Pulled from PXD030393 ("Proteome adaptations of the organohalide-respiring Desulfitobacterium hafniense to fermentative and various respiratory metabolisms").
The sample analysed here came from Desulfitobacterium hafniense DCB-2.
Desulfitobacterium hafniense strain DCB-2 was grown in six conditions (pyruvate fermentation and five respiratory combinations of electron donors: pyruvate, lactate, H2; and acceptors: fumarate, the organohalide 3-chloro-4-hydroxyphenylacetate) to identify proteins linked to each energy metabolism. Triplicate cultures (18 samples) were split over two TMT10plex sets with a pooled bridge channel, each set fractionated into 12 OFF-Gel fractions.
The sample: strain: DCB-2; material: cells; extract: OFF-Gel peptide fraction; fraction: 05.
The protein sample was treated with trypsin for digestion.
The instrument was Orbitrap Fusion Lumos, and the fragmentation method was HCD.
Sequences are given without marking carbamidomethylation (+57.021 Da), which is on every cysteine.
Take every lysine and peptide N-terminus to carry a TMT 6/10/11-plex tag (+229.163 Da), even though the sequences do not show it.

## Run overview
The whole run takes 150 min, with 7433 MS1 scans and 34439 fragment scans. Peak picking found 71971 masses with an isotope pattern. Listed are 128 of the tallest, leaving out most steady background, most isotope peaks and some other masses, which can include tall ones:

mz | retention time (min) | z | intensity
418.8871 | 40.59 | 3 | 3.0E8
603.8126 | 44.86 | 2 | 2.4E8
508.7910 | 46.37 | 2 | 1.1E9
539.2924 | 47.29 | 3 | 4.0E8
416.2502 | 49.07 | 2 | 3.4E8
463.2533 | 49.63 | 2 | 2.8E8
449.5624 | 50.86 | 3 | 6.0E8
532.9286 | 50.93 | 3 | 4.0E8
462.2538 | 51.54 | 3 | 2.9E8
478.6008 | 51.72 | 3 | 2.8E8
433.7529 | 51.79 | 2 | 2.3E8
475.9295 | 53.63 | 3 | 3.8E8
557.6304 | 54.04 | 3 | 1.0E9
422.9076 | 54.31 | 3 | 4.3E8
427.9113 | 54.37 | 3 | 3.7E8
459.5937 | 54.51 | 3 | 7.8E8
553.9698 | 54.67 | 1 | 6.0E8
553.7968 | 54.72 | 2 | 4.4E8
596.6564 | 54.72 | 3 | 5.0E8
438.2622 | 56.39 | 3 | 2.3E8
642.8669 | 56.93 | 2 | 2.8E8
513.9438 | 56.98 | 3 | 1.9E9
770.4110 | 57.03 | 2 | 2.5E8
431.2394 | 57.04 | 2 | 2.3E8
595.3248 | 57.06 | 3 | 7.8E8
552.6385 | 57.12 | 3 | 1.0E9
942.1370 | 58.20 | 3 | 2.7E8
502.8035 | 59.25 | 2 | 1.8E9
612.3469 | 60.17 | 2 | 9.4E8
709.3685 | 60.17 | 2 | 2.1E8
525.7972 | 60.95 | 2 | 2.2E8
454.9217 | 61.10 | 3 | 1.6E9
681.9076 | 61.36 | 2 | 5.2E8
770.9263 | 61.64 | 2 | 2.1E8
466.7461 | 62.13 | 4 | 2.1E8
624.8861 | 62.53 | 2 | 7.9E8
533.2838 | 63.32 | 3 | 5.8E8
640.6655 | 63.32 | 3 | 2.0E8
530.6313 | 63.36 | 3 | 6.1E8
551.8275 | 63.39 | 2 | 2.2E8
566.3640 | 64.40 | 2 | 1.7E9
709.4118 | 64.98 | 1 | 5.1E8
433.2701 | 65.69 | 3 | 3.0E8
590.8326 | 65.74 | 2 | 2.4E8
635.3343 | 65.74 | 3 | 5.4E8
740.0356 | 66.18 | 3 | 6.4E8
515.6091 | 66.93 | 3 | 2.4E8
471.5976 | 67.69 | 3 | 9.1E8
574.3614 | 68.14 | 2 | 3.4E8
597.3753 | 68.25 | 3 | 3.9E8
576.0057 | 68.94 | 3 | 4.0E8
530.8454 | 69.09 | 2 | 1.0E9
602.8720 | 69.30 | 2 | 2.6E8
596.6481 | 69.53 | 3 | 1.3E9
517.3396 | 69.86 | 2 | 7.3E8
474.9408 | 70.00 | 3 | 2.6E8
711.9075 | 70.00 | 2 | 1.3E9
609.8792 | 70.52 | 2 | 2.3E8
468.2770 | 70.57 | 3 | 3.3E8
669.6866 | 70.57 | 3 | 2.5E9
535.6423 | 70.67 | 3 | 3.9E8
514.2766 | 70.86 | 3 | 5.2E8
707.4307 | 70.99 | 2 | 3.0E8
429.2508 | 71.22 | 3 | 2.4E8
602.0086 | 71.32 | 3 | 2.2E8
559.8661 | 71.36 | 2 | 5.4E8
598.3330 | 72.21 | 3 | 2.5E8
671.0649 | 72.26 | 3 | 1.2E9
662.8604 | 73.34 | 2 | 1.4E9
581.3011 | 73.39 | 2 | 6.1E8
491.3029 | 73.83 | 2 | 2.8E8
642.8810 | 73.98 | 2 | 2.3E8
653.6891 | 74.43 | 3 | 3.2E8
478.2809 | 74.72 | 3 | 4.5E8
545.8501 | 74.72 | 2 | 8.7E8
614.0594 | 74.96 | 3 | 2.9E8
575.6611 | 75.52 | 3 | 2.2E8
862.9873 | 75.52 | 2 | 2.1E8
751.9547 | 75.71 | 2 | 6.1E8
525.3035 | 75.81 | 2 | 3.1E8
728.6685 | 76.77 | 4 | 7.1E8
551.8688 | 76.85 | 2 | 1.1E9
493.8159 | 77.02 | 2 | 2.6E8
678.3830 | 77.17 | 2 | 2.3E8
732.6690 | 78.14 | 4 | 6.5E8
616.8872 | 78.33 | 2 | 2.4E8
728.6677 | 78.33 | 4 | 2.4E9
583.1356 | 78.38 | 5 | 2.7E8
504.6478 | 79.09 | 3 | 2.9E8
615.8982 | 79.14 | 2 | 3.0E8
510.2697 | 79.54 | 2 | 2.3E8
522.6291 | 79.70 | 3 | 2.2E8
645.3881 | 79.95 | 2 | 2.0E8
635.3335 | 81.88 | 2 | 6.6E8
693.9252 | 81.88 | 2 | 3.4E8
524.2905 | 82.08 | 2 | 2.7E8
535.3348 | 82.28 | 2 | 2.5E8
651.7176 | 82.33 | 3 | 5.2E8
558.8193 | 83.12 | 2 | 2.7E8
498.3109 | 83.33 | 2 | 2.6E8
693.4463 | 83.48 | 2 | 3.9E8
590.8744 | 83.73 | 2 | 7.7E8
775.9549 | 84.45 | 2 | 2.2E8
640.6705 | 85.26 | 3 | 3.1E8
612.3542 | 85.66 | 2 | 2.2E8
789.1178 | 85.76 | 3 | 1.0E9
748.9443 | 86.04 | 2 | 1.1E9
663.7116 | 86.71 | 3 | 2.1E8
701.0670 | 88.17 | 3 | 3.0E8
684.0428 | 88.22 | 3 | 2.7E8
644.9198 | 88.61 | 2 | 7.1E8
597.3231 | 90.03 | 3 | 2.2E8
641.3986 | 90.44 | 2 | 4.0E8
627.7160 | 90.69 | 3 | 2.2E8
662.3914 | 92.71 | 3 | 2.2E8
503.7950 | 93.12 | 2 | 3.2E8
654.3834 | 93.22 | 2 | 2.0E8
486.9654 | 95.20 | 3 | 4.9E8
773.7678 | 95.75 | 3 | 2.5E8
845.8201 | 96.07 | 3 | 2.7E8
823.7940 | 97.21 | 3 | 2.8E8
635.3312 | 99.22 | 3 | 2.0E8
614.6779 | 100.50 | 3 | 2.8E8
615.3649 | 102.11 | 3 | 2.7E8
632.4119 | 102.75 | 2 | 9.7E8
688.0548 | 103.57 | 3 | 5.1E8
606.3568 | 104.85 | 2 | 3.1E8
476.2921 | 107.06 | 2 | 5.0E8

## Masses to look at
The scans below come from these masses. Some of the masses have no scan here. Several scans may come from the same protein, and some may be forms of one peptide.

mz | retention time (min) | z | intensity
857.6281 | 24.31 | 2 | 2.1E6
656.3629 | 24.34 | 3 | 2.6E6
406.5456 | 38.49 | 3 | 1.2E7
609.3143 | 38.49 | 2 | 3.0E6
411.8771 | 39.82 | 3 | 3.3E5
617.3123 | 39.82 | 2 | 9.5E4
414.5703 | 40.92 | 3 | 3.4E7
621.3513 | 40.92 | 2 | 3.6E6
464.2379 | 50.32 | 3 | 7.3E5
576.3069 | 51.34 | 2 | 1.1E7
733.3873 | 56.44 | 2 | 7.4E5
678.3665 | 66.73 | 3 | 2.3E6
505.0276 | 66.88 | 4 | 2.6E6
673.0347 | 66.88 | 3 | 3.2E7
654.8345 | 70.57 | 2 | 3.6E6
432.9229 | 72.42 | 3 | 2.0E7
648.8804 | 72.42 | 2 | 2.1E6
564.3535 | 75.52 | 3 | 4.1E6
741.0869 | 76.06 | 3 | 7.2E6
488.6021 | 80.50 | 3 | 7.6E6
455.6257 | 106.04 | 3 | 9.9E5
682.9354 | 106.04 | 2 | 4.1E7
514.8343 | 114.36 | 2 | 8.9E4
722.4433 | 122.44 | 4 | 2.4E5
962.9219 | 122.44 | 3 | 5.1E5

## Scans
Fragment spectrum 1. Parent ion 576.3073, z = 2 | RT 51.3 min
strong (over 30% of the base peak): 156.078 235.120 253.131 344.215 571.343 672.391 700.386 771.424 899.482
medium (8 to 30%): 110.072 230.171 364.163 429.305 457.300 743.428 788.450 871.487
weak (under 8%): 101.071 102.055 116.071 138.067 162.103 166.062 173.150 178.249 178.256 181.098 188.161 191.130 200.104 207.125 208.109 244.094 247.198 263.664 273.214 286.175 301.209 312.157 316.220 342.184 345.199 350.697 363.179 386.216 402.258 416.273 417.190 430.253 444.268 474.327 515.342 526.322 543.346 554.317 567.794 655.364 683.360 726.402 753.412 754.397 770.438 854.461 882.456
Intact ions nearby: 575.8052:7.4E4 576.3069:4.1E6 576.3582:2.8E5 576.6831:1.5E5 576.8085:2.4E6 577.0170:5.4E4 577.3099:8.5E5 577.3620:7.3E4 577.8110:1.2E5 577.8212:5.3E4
Peak assignments:
- y1 +H, 156.08
- y2 +P, 253.13
- b1 +N, 344.22
- b2 +L, 457.30
- b3 +N, 571.34
- b4 +E, 700.39
- b5 +A, 771.42
- b6 +Q, 899.48
- y1-H2O, 138.07
- y2-H2O, 235.12
- y3-H2O, 363.18
- y3-NH3, 364.16
- b3-NH3, 554.32
- b4-NH3, 683.36
- b5-H2O, 753.41
- b5-NH3, 754.40
- b6-NH3, 882.46
- a1, 316.22
- a2, 429.31
- a3, 543.35
- a4, 672.39
- a5, 743.43
- a6, 871.49
- prec-NH3++, 567.79
- AQ internal, 200.10
- NE internal, 244.09
- immonium Q, 101.07
- immonium E, 102.06
- immonium H, 110.07
- whole tag, 230.17
Best hit: NLNEAQPH (0.99)
Source protein: Metal dependent phosphohydrolase (Dhaf_3336, B8G2K4)

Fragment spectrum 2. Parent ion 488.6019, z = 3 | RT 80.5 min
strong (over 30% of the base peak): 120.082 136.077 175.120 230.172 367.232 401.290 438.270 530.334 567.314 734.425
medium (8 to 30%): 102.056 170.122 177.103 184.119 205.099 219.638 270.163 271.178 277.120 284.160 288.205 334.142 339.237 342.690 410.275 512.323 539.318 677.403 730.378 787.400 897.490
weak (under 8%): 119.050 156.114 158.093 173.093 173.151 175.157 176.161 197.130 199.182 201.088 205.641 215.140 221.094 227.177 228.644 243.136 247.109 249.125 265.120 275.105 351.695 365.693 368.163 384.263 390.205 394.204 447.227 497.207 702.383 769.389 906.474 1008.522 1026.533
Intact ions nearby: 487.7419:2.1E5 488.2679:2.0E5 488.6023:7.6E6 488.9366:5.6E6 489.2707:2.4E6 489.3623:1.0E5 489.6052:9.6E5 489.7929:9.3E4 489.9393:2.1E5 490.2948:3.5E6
Peak assignments:
- y1 +R, 175.12
- y2 +L, 288.21
- y3 +I, 401.29
- y4 +E, 530.33
- y5 +F, 677.40
- y6 +G, 734.43
- y7 +Y, 897.49
- y8 +E, 1026.53
- b1 +H, 367.23
- b1++, 184.12
- b2 +A, 438.27
- b2++, 219.64
- b3 +E, 567.31
- b3++, 284.16
- b4 +Y, 730.38
- b4++, 365.69
- b5 +G, 787.40
- b5++, 394.20
- y1-NH3, 158.09
- y2-NH3, 271.18
- y3-NH3, 384.26
- y4-H2O, 512.32
- y8-H2O, 1008.52
- b5-H2O, 769.39
- a1, 339.24
- a2, 410.28
- a3, 539.32
- a4, 702.38
- AE-CO internal, 173.09
- GF-CO internal, 177.10
- IL-CO internal, 199.18
- AE internal, 201.09
- GF internal, 205.10
- EI-CO internal, 215.14
- YG internal, 221.09
- IL internal, 227.18
- EI internal, 243.14
- FE-CO internal, 249.13
- FE internal, 277.12
- GFE internal, 334.14
- YGF internal, 368.16
- FEI internal, 390.21
- GFEI internal, 447.23
- EYGF internal, 497.21
- immonium E, 102.06
- immonium F, 120.08
- immonium Y, 136.08
- whole tag, 230.17
Best hit: HAEYGFEILR (0.99)
Source protein: Metal dependent phosphohydrolase (Dhaf_3336, B8G2K4)

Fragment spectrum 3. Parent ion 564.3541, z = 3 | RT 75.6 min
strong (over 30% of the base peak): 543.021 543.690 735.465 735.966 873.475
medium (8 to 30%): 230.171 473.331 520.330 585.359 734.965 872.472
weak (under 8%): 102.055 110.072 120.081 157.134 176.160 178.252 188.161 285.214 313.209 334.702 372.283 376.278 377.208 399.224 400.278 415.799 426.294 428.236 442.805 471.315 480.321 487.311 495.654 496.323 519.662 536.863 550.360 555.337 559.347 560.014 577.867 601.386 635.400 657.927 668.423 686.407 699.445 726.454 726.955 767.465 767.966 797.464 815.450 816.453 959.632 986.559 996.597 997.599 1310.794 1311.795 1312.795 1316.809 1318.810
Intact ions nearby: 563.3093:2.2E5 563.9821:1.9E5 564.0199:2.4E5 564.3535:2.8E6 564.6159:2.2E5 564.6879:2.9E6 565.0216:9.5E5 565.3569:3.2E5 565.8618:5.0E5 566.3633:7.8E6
Peak assignments:
- y1 +K, 376.28
- y2 +P, 473.33
- y3++ +K, 415.80
- y4 +E, 959.63
- y4++, 480.32
- y5++ +I, 536.86
- y6++ +E, 601.39
- y7++ +L, 657.93
- b1 +M(ox), 377.21
- y4-H2O++, 471.32
- b2-CH4SO, 426.29
- b3-CH4SO, 555.34
- b4-CH4SO, 668.42
- b5-CH4SO, 797.46
- prec-CH4SO+++, 543.02
- immonium E, 102.06
- whole tag, 230.17
Best hit: M(ox)LEIEKPK (0.80); else M(ox)EILEKPK (0.10)
The evidence is split between these peptides.
Source protein: DNA-directed RNA polymerase subunit alpha (rpoA, B8G1Z4), if the peptide is right

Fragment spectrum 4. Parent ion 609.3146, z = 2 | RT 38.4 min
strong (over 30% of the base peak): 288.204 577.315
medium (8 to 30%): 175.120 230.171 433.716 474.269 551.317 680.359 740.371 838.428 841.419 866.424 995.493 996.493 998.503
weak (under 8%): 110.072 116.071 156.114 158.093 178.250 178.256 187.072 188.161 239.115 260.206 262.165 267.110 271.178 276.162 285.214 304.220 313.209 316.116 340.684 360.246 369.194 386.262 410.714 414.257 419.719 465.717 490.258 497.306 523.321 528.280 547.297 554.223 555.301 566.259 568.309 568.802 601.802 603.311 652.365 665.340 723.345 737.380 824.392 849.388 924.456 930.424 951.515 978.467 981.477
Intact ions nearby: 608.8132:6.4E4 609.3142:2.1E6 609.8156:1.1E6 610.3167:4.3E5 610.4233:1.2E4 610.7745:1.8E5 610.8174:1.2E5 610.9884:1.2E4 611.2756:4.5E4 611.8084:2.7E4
Peak assignments:
- y1 +R, 175.12
- y2 +I, 288.20
- y4 +GE, 474.27
- y5 +E, 603.31
- y6 +H, 740.37
- y7 +T, 841.42
- b6, 930.42
- b6++, 465.72
- y1-NH3, 158.09
- y2-NH3, 271.18
- y6-NH3, 723.35
- y7-NH3, 824.39
- b2-CH4SO, 414.26
- b3-CH4SO, 551.32
- b4-CH4SO, 680.36
- b5-CH4SO, 737.38
- b6-CH4SO, 866.42
- prec-CH4SO++, 577.32
- EGE internal, 316.12
- immonium H, 110.07
- whole tag, 230.17
Best hit: M(ox)THEGEIR (0.99)
Source protein: Metal dependent phosphohydrolase (Dhaf_3336, B8G2K4)

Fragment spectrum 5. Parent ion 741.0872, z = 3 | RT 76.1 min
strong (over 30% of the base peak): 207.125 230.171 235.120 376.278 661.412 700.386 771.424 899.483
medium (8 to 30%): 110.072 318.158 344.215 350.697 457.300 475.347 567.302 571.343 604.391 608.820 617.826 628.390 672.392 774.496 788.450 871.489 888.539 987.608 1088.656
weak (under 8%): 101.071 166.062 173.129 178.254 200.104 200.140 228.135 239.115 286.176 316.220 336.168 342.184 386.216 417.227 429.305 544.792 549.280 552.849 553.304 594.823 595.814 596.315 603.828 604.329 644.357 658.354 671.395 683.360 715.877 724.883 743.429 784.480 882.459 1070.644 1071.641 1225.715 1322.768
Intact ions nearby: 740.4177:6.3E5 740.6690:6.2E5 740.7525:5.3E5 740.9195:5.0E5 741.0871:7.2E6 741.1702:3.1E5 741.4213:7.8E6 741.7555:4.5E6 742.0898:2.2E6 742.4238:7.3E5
Relative to scan 1, this peptide measures about 1069.64 Da heavier. The peaks in common include scan 1's b1, b2, b3, b4, b5 and b6. Moved by the same mass: scan 1's y1 to 1225.72 (y9 here), y2 to 1322.77 (y10 here).
Peak assignments:
- y1 +K, 376.28
- y2 +V, 475.35
- y3 +E, 604.39
- y4 +G, 661.41
- y5 +L, 774.50
- y6 +N, 888.54
- y7 +V, 987.61
- y8 +T, 1088.66
- y9 +H, 1225.72
- y10 +P, 1322.77
- b1 +N, 344.22
- b2 +L, 457.30
- b3 +N, 571.34
- b4 +E, 700.39
- b5 +A, 771.42
- b6 +Q, 899.48
- b8++ +PH, 567.30
- b9++ +T, 617.83
- y8-H2O, 1070.64
- b4-NH3, 683.36
- b6-NH3, 882.46
- b9-H2O++, 608.82
- b10-H2O++, 658.35
- a1, 316.22
- a2, 429.31
- a4, 672.39
- a5, 743.43
- a6, 871.49
- AQ internal, 200.10
- LN-CO internal, 200.14
- PH-CO internal, 207.13
- LN internal, 228.14
- PH internal, 235.12
- HT internal, 239.12
- PHT-H2O internal, 318.16
- PHT internal, 336.17
- PHTVN internal, 549.28
- immonium Q, 101.07
- immonium H, 110.07
- whole tag, 230.17
- y8-H2O M+1, 1071.64
Best hit: NLNEAQPHTVNLGEVK (0.99)
Source protein: Metal dependent phosphohydrolase (Dhaf_3336, B8G2K4)

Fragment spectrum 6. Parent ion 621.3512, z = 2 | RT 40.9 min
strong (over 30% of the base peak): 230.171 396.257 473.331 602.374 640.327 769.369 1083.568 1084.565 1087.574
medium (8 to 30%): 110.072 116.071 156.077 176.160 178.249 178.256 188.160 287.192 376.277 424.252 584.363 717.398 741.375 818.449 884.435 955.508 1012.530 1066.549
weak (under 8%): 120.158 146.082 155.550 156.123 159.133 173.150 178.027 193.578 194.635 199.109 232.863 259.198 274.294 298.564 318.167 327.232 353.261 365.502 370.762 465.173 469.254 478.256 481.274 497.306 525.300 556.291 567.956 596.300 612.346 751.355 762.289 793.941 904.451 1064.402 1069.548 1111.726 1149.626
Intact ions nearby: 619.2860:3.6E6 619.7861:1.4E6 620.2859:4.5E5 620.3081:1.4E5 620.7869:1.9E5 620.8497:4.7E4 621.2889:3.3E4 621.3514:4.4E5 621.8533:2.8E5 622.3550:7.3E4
Peak assignments:
- y1 +K, 376.28
- y2 +P, 473.33
- y3 +E, 602.37
- y4 +D, 717.40
- y5 +T, 818.45
- y6 +H, 955.51
- y6++, 478.26
- b1 +G, 287.19
- b2 +H, 424.25
- b3 +T, 525.30
- b4 +D, 640.33
- b5 +E, 769.37
- y3-H2O, 584.36
- y6-H2O++, 469.25
- b5-H2O, 751.36
- a1, 259.20
- a2, 396.26
- a3, 497.31
- a5, 741.38
- prec-H2O++, 612.35
- immonium H, 110.07
- whole tag, 230.17
Best hit: GHTDEPK (0.99)
Source protein: DNA-directed RNA polymerase subunit alpha (rpoA, B8G1Z4)

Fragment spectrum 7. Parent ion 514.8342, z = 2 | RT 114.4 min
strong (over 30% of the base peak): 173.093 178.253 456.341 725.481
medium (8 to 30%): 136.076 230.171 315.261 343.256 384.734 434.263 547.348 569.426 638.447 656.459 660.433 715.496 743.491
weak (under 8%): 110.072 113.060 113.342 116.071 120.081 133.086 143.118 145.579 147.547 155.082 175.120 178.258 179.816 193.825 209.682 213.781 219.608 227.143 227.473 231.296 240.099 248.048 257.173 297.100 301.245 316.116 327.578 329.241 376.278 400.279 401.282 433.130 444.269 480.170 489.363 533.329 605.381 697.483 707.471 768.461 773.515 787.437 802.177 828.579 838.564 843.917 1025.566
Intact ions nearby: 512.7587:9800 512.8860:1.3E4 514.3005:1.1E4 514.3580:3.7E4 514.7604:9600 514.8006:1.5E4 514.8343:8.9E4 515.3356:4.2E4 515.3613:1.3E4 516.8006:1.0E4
Peak assignments:
- y2 +PG, 173.09
- b1 +I, 343.26
- b2 +L, 456.34
- b3 +L, 569.43
- b4 +S, 656.46
- b5 +S, 743.49
- y2-H2O, 155.08
- b4-H2O, 638.45
- b5-H2O, 725.48
- b6-H2O, 838.56
- a1, 315.26
- a5, 715.50
- whole tag, 230.17
Best hit: ILLSSLPG (0.99)
Source protein: DNA-directed RNA polymerase subunit alpha (rpoA, B8G1Z4)

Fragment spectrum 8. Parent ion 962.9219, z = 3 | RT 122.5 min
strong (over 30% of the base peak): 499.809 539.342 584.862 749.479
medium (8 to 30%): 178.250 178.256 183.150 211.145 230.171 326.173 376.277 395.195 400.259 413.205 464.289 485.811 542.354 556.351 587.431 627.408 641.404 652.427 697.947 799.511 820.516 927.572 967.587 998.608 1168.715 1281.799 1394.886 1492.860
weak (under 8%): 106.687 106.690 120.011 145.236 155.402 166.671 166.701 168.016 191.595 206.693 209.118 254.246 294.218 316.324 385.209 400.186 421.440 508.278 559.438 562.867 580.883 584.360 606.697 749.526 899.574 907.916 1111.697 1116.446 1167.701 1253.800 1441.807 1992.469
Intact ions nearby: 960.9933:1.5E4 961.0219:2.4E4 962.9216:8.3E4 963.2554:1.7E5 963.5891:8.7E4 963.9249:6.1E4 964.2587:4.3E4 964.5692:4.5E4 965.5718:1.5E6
Peak assignments:
- y1 +K, 376.28
- y2 +Y, 539.34
- y3 +I, 652.43
- y4 +P, 749.48
- y5 +A, 820.52
- y6 +F, 967.59
- y8 +SI, 1167.70
- y8++, 584.36
- y11 +PID, 1492.86
- b1 +K, 587.43
- b1++, 294.22
- b3 +PD, 799.51
- b3++, 400.26
- b4 +Q, 927.57
- b4++, 464.29
- b5 +A, 998.61
- b5++, 499.81
- b6 +I, 1111.70
- b6++, 556.35
- b7 +G, 1168.72
- b7++, 584.86
- b8 +I, 1281.80
- b8++, 641.40
- b9 +I, 1394.89
- b9++, 697.95
- a1, 559.44
- a4, 899.57
- a8, 1253.80
- IP-CO internal, 183.15
- IP internal, 211.15
- PID internal, 326.17
- PIDS internal, 413.21
- whole tag, 230.17
Best hit: KPDQAIGIIPIDSIFAPIYK (0.99)
Source protein: DNA-directed RNA polymerase subunit alpha (rpoA, B8G1Z4)

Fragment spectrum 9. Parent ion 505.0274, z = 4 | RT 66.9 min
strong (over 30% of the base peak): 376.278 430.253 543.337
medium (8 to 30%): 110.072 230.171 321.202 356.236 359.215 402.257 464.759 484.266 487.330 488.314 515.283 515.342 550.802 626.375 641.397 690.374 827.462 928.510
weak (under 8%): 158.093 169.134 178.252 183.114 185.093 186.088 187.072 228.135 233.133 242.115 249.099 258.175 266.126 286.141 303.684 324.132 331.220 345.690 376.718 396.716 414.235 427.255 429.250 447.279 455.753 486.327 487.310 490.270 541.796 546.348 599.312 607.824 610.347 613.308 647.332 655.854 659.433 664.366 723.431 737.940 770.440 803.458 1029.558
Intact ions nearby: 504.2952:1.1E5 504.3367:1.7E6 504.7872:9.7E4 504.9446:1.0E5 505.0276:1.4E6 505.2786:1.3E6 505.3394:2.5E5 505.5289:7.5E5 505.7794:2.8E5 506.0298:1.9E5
Peak assignments:
- y1 +K, 376.28
- y3 +HQ, 641.40
- y3++, 321.20
- y4 +E, 770.44
- y5 +G, 827.46
- y5++, 414.24
- y6 +T, 928.51
- y6++, 464.76
- y7 +T, 1029.56
- y7++, 515.28
- y8++ +A, 550.80
- y9++ +N, 607.82
- y10++ +L, 664.37
- b1 +E, 359.22
- b2 +A, 430.25
- b3 +I, 543.34
- b4 +M(ox), 690.37
- b5 +L, 803.46
- y2-H2O, 486.33
- y2-NH3, 487.31
- y4-H2O++, 376.72
- y6-H2O++, 455.75
- y8-H2O++, 541.80
- y9-NH3++, 599.31
- y10-NH3++, 655.85
- b4-CH4SO, 626.38
- a1, 331.22
- a2, 402.26
- a3, 515.34
- NA-CO internal, 158.09
- NA internal, 186.09
- GE internal, 187.07
- LN internal, 228.14
- HQ internal, 266.13
- GEH internal, 324.13
- immonium H, 110.07
- whole tag, 230.17
Best hit: EAIM(ox)LNATTGEHQK (0.99)
Source protein: Uncharacterized protein (Dhaf_0992, B8FYG5)

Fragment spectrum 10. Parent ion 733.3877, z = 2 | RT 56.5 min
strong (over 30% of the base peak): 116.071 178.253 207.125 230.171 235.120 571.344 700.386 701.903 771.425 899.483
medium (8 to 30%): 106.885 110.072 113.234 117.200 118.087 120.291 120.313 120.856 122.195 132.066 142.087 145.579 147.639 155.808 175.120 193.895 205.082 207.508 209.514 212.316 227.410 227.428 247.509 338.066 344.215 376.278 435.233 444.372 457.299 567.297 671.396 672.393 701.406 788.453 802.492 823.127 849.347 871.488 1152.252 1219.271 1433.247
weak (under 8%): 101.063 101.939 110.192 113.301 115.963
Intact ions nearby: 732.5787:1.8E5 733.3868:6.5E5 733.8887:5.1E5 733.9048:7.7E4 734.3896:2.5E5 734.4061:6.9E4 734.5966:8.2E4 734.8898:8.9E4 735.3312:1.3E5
Against scan 1, the neutral mass is about 314.16 Da heavier. Recurring here: scan 1's b1, b2, b3, b4, b5 and b6. Shifted by that mass: that scan's y2 to 567.30 (y5 here).
Peak assignments:
- y5, 567.30
- b1 +N, 344.22
- b2 +L, 457.30
- b3 +N, 571.34
- b4 +E, 700.39
- b5 +A, 771.43
- b6 +Q, 899.48
- a4, 672.39
- a6, 871.49
- immonium H, 110.07
- whole tag, 230.17
Best hit: NLNEAQPHTVN (0.99)
Source protein: Metal dependent phosphohydrolase (Dhaf_3336, B8G2K4)

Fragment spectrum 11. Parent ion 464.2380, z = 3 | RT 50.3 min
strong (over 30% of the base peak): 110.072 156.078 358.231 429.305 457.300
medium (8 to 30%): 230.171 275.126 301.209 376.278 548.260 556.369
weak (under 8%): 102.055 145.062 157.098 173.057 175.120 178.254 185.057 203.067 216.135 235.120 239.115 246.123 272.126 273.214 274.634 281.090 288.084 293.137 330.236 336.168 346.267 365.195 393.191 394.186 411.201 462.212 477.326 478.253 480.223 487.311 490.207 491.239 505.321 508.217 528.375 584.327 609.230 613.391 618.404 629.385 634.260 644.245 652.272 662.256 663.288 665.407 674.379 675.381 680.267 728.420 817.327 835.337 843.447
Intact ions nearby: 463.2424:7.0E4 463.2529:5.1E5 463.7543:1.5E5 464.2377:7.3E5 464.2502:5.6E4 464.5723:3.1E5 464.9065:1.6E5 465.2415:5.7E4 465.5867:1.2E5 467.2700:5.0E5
Peak assignments:
- y1 +H, 156.08
- y2 +H, 293.14
- y3 +T, 394.19
- y4 +P, 491.24
- y4++, 246.12
- y5 +G, 548.26
- y5++, 274.63
- y6 +D, 663.29
- y8 +GD, 835.34
- b1 +A, 301.21
- b2 +G, 358.23
- b3 +V, 457.30
- b4 +V, 556.37
- b5 +G, 613.39
- b6 +D, 728.42
- b7 +D, 843.45
- y2-H2O, 275.13
- y8-H2O, 817.33
- a1, 273.21
- a2, 330.24
- a3, 429.31
- a4, 528.38
- GD-CO internal, 145.06
- GV internal, 157.10
- GD internal, 173.06
- TH internal, 239.12
- VGD internal, 272.13
- GDD internal, 288.08
- PTH internal, 336.17
- GPTH internal, 393.19
- immonium H, 110.07
- whole tag, 230.17
Best hit: AGVVGDDGPTHH (0.99)
Source protein: 1-deoxy-D-xylulose-5-phosphate synthase (dxs, B8FQ45)

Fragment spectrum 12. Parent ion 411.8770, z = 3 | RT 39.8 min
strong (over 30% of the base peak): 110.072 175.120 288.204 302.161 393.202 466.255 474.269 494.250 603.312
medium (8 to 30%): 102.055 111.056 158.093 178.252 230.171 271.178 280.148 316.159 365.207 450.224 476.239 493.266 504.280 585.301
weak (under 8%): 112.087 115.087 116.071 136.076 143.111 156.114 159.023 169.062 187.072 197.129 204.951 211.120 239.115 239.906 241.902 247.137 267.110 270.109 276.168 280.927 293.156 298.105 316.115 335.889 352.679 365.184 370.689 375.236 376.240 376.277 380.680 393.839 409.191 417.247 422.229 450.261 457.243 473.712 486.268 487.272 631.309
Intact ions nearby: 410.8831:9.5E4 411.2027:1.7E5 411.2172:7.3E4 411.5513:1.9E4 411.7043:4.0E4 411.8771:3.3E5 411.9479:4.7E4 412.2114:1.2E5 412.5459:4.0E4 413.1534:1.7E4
Relative to scan 4, this peptide measures about 15.99 Da heavier. Shared peaks include that scan's y1, y2, y4 and y5. Moved by the same mass, divided by the ion's charge: scan 4's b6++ to 473.71.
Peak assignments:
- y1 +R, 175.12
- y2 +I, 288.20
- y3 +E, 417.25
- y4 +G, 474.27
- y5 +E, 603.31
- y5++, 302.16
- y6++ +H, 370.69
- b1 +M(diox), 393.20
- b2 +T, 494.25
- b3 +H, 631.31
- b3++, 316.16
- b4++ +E, 380.68
- b5++ +G, 409.19
- b6++ +E, 473.71
- y1-NH3, 158.09
- y2-NH3, 271.18
- y4-NH3, 457.24
- y5-H2O, 585.30
- y5-H2O++, 293.16
- b2-H2O, 476.24
- a1, 365.21
- a2, 466.26
- EG-H2O internal, 169.06
- EG internal, 187.07
- TH-CO internal, 211.12
- TH internal, 239.12
- HE internal, 267.11
- EGE-H2O internal, 298.11
- EGE internal, 316.12
- immonium E, 102.06
- immonium H, 110.07
- immonium R-NH3, 112.09
- whole tag, 230.17
Best hit: M(diox)THEGEIR (0.90)
Source protein: Metal dependent phosphohydrolase (Dhaf_3336, B8G2K4)

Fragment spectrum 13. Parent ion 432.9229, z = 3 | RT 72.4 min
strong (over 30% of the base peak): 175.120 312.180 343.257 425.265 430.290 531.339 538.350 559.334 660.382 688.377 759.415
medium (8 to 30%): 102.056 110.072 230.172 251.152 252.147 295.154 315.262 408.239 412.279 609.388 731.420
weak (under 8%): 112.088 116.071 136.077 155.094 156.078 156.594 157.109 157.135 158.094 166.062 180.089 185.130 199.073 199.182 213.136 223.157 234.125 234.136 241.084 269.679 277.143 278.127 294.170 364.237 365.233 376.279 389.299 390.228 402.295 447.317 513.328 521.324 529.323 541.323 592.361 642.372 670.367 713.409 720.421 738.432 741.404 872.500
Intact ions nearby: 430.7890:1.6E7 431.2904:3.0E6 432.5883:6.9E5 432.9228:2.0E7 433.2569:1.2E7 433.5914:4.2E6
Peak assignments:
- y1 +R, 175.12
- y2 +H, 312.18
- y2++, 156.59
- y3 +L, 425.27
- y3++, 213.14
- y4 +I, 538.35
- y4++, 269.68
- y5 +A, 609.39
- y6 +E, 738.43
- b1 +L, 343.26
- b2 +S, 430.29
- b3 +E, 559.33
- b4 +E, 688.38
- b5 +A, 759.42
- b6 +I, 872.50
- y1-H2O, 157.11
- y1-NH3, 158.09
- y2-H2O, 294.17
- y2-NH3, 295.15
- y3-NH3, 408.24
- y4-NH3, 521.32
- y5-NH3, 592.36
- y6-H2O, 720.42
- b2-H2O, 412.28
- b3-H2O, 541.32
- b4-H2O, 670.37
- b5-H2O, 741.40
- a1, 315.26
- a2, 402.30
- a3, 531.34
- a4, 660.38
- a5, 731.42
- AI-CO internal, 157.14
- AI internal, 185.13
- LH-CO internal, 223.16
- LH internal, 251.15
- ILH internal, 364.24
- immonium E, 102.06
- immonium H, 110.07
- immonium R-NH3, 112.09
- whole tag, 230.17
Best hit: LSEEAILHR (0.99)
Source protein: ABC transporter related (Dhaf_0275, B8G0S4)

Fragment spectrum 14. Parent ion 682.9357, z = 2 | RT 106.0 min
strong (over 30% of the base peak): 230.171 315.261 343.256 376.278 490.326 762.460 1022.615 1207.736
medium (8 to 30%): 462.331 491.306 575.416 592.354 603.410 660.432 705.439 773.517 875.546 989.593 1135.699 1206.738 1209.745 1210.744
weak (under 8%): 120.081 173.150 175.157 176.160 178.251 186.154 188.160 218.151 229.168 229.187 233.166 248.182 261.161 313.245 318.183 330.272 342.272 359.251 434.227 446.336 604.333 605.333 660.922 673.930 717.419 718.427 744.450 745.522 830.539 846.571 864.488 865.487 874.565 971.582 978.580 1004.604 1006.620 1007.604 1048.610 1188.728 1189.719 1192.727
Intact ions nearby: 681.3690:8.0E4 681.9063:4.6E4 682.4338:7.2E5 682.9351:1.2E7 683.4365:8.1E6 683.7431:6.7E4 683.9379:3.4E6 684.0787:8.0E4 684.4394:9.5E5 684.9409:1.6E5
Peak assignments:
- y1 +K, 376.28
- y2 +D, 491.31
- y3 +T, 592.35
- y4 +L, 705.44
- y5 +G, 762.46
- y6 +I, 875.55
- y7 +F, 1022.62
- b1 +L, 343.26
- b2 +F, 490.33
- b3 +I, 603.41
- b4 +G, 660.43
- b5 +L, 773.52
- b6 +T, 874.57
- b7 +D, 989.59
- y1-NH3, 359.25
- y5-H2O, 744.45
- y7-H2O, 1004.60
- b7-H2O, 971.58
- a1, 315.26
- a2, 462.33
- a3, 575.42
- a5, 745.52
- a6, 846.57
- prec-H2O++, 673.93
- FI-CO internal, 233.17
- FI internal, 261.16
- FIG internal, 318.18
- immonium F, 120.08
- whole tag, 230.17
Best hit: LFIGLTDK (0.99)
Source protein: DNA-directed RNA polymerase subunit alpha (rpoA, B8G1Z4)

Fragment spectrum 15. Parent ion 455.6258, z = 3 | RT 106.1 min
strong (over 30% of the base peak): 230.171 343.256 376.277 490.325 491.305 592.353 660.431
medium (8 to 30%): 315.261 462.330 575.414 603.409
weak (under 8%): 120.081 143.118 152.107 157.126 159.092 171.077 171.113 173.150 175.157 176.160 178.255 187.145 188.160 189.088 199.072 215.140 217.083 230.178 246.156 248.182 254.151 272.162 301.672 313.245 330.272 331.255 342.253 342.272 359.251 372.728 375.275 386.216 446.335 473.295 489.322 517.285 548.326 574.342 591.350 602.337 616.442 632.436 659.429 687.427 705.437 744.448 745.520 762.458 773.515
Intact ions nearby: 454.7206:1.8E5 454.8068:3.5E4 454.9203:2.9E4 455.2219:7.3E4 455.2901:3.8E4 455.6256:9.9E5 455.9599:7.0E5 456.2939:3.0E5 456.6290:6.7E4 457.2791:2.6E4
The same neutral mass as scan 14, at another charge and at about the same time. Recurring here: that scan's b3, b4, b5, y1, y2, y3, y4 and y5.
Peak assignments:
- y1 +K, 376.28
- y2 +D, 491.31
- y2++, 246.16
- y3 +T, 592.35
- y4 +L, 705.44
- y5 +G, 762.46
- b1 +L, 343.26
- b2 +F, 490.33
- b3 +I, 603.41
- b4 +G, 660.43
- b5 +L, 773.52
- y1-NH3, 359.25
- y2-H2O, 473.30
- y3-H2O, 574.34
- y4-H2O, 687.43
- y5-H2O, 744.45
- y5-H2O++, 372.73
- a1, 315.26
- a2, 462.33
- a3, 575.41
- a4, 632.44
- a5, 745.52
- IG-CO internal, 143.12
- IG internal, 171.11
- LT-CO internal, 187.15
- TD-CO internal, 189.09
- TD-H2O internal, 199.07
- LT internal, 215.14
- TD internal, 217.08
- GLT-H2O internal, 254.15
- GLT internal, 272.16
- immonium F, 120.08
- whole tag, 230.17
Best hit: LFIGLTDK (0.99)
Source protein: DNA-directed RNA polymerase subunit alpha (rpoA, B8G1Z4)

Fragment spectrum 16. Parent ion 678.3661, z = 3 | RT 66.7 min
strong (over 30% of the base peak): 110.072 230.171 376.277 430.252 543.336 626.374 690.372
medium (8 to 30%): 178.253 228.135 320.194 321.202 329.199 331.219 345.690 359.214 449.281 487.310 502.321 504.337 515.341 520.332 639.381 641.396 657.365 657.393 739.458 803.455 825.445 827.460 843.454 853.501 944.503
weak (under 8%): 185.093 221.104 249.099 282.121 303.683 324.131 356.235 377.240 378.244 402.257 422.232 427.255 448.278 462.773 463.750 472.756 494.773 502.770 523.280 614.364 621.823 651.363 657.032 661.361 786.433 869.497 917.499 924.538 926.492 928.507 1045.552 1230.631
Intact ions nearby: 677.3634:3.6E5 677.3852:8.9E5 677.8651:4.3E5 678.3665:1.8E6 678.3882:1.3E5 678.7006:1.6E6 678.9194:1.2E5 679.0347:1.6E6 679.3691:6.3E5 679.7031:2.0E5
Relative to scan 9, this peptide measures about 16.00 Da heavier. The peaks in common include that scan's b1, b2, b3, b4, b5 and y1. Moved by the same mass, divided by the ion's charge: that scan's y3 to 657.39, y3++ to 329.20, y4 to 786.43, y5 to 843.45, y5++ to 422.23.
Peak assignments:
- y1 +K, 376.28
- y2 +Q, 504.34
- y3 +H(ox), 657.39
- y3++, 329.20
- y4 +E, 786.43
- y5 +G, 843.45
- y5++, 422.23
- y6 +T, 944.50
- y6++, 472.76
- y7 +T, 1045.55
- y7++, 523.28
- y9 +NA, 1230.63
- b1 +E, 359.21
- b2 +A, 430.25
- b3 +I, 543.34
- b4 +M(ox), 690.37
- b5 +L, 803.46
- b6 +N, 917.50
- y2-NH3, 487.31
- y3-H2O, 639.38
- y5-H2O, 825.45
- y6-H2O, 926.49
- y6-H2O++, 463.75
- b4-CH4SO, 626.37
- b5-CH4SO, 739.46
- b6-CH4SO, 853.50
- b7-CH4SO, 924.54
- a1, 331.22
- a2, 402.26
- a3, 515.34
- prec-CH4SO+++, 657.03
- LN internal, 228.14
- H(ox)Q internal, 282.12
- immonium H, 110.07
- whole tag, 230.17
- prec-CH4SO+++ M+1, 657.37
Best hit: EAIM(ox)LNATTGEH(ox)QK (0.75)
Source protein: Uncharacterized protein (Dhaf_0992, B8FYG5), if the peptide is right

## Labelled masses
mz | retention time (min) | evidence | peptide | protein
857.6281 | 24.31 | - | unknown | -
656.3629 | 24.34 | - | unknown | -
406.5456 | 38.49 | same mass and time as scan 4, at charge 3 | M(ox)THEGEIR | Metal dependent phosphohydrolase (B8G2K4)
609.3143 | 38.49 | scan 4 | M(ox)THEGEIR | Metal dependent phosphohydrolase (B8G2K4)
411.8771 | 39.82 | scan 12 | M(diox)THEGEIR | Metal dependent phosphohydrolase (B8G2K4)
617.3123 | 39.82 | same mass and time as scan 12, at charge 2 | M(diox)THEGEIR | Metal dependent phosphohydrolase (B8G2K4)
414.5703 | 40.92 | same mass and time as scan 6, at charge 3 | GHTDEPK | rpoA
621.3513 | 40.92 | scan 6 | GHTDEPK | rpoA
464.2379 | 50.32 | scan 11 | AGVVGDDGPTHH | dxs
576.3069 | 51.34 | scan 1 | NLNEAQPH | Metal dependent phosphohydrolase (B8G2K4)
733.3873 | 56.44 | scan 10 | NLNEAQPHTVN | Metal dependent phosphohydrolase (B8G2K4)
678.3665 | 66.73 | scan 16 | EAIM(ox)LNATTGEH(ox)QK (uncertain) | Uncharacterized protein (B8FYG5), if the peptide is right
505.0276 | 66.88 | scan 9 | EAIM(ox)LNATTGEHQK | Uncharacterized protein (B8FYG5)
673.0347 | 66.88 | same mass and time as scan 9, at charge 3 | EAIM(ox)LNATTGEHQK | Uncharacterized protein (B8FYG5)
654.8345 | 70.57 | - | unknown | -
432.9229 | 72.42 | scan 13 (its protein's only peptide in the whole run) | LSEEAILHR | ABC transporter related (B8G0S4) (rests on one peptide)
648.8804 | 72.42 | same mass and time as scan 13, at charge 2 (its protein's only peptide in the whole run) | LSEEAILHR | ABC transporter related (B8G0S4) (rests on one peptide)
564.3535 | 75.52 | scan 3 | M(ox)LEIEKPK (uncertain) | rpoA, if the peptide is right
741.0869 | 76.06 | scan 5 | NLNEAQPHTVNLGEVK | Metal dependent phosphohydrolase (B8G2K4)
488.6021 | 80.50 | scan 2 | HAEYGFEILR | Metal dependent phosphohydrolase (B8G2K4)
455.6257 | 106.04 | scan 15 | LFIGLTDK | rpoA
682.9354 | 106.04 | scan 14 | LFIGLTDK | rpoA
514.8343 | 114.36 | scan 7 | ILLSSLPG | rpoA
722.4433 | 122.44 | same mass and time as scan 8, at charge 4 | KPDQAIGIIPIDSIFAPIYK | rpoA
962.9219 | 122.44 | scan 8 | KPDQAIGIIPIDSIFAPIYK | rpoA

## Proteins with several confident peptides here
- Scans 1, 2, 4, 5, 10 and 12: 5 peptides of Metal dependent phosphohydrolase (Dhaf_3336, B8G2K4). These scans cover residues 84-99, 193-202 and 326-333 of its 356 residues.
- Scans 6, 7, 8, 14 and 15: 4 peptides of DNA-directed RNA polymerase subunit alpha (rpoA, B8G1Z4). These scans cover residues 43-50, 89-95, 156-175 and 223-230 of its 315 residues. Scan 3 may belong here too.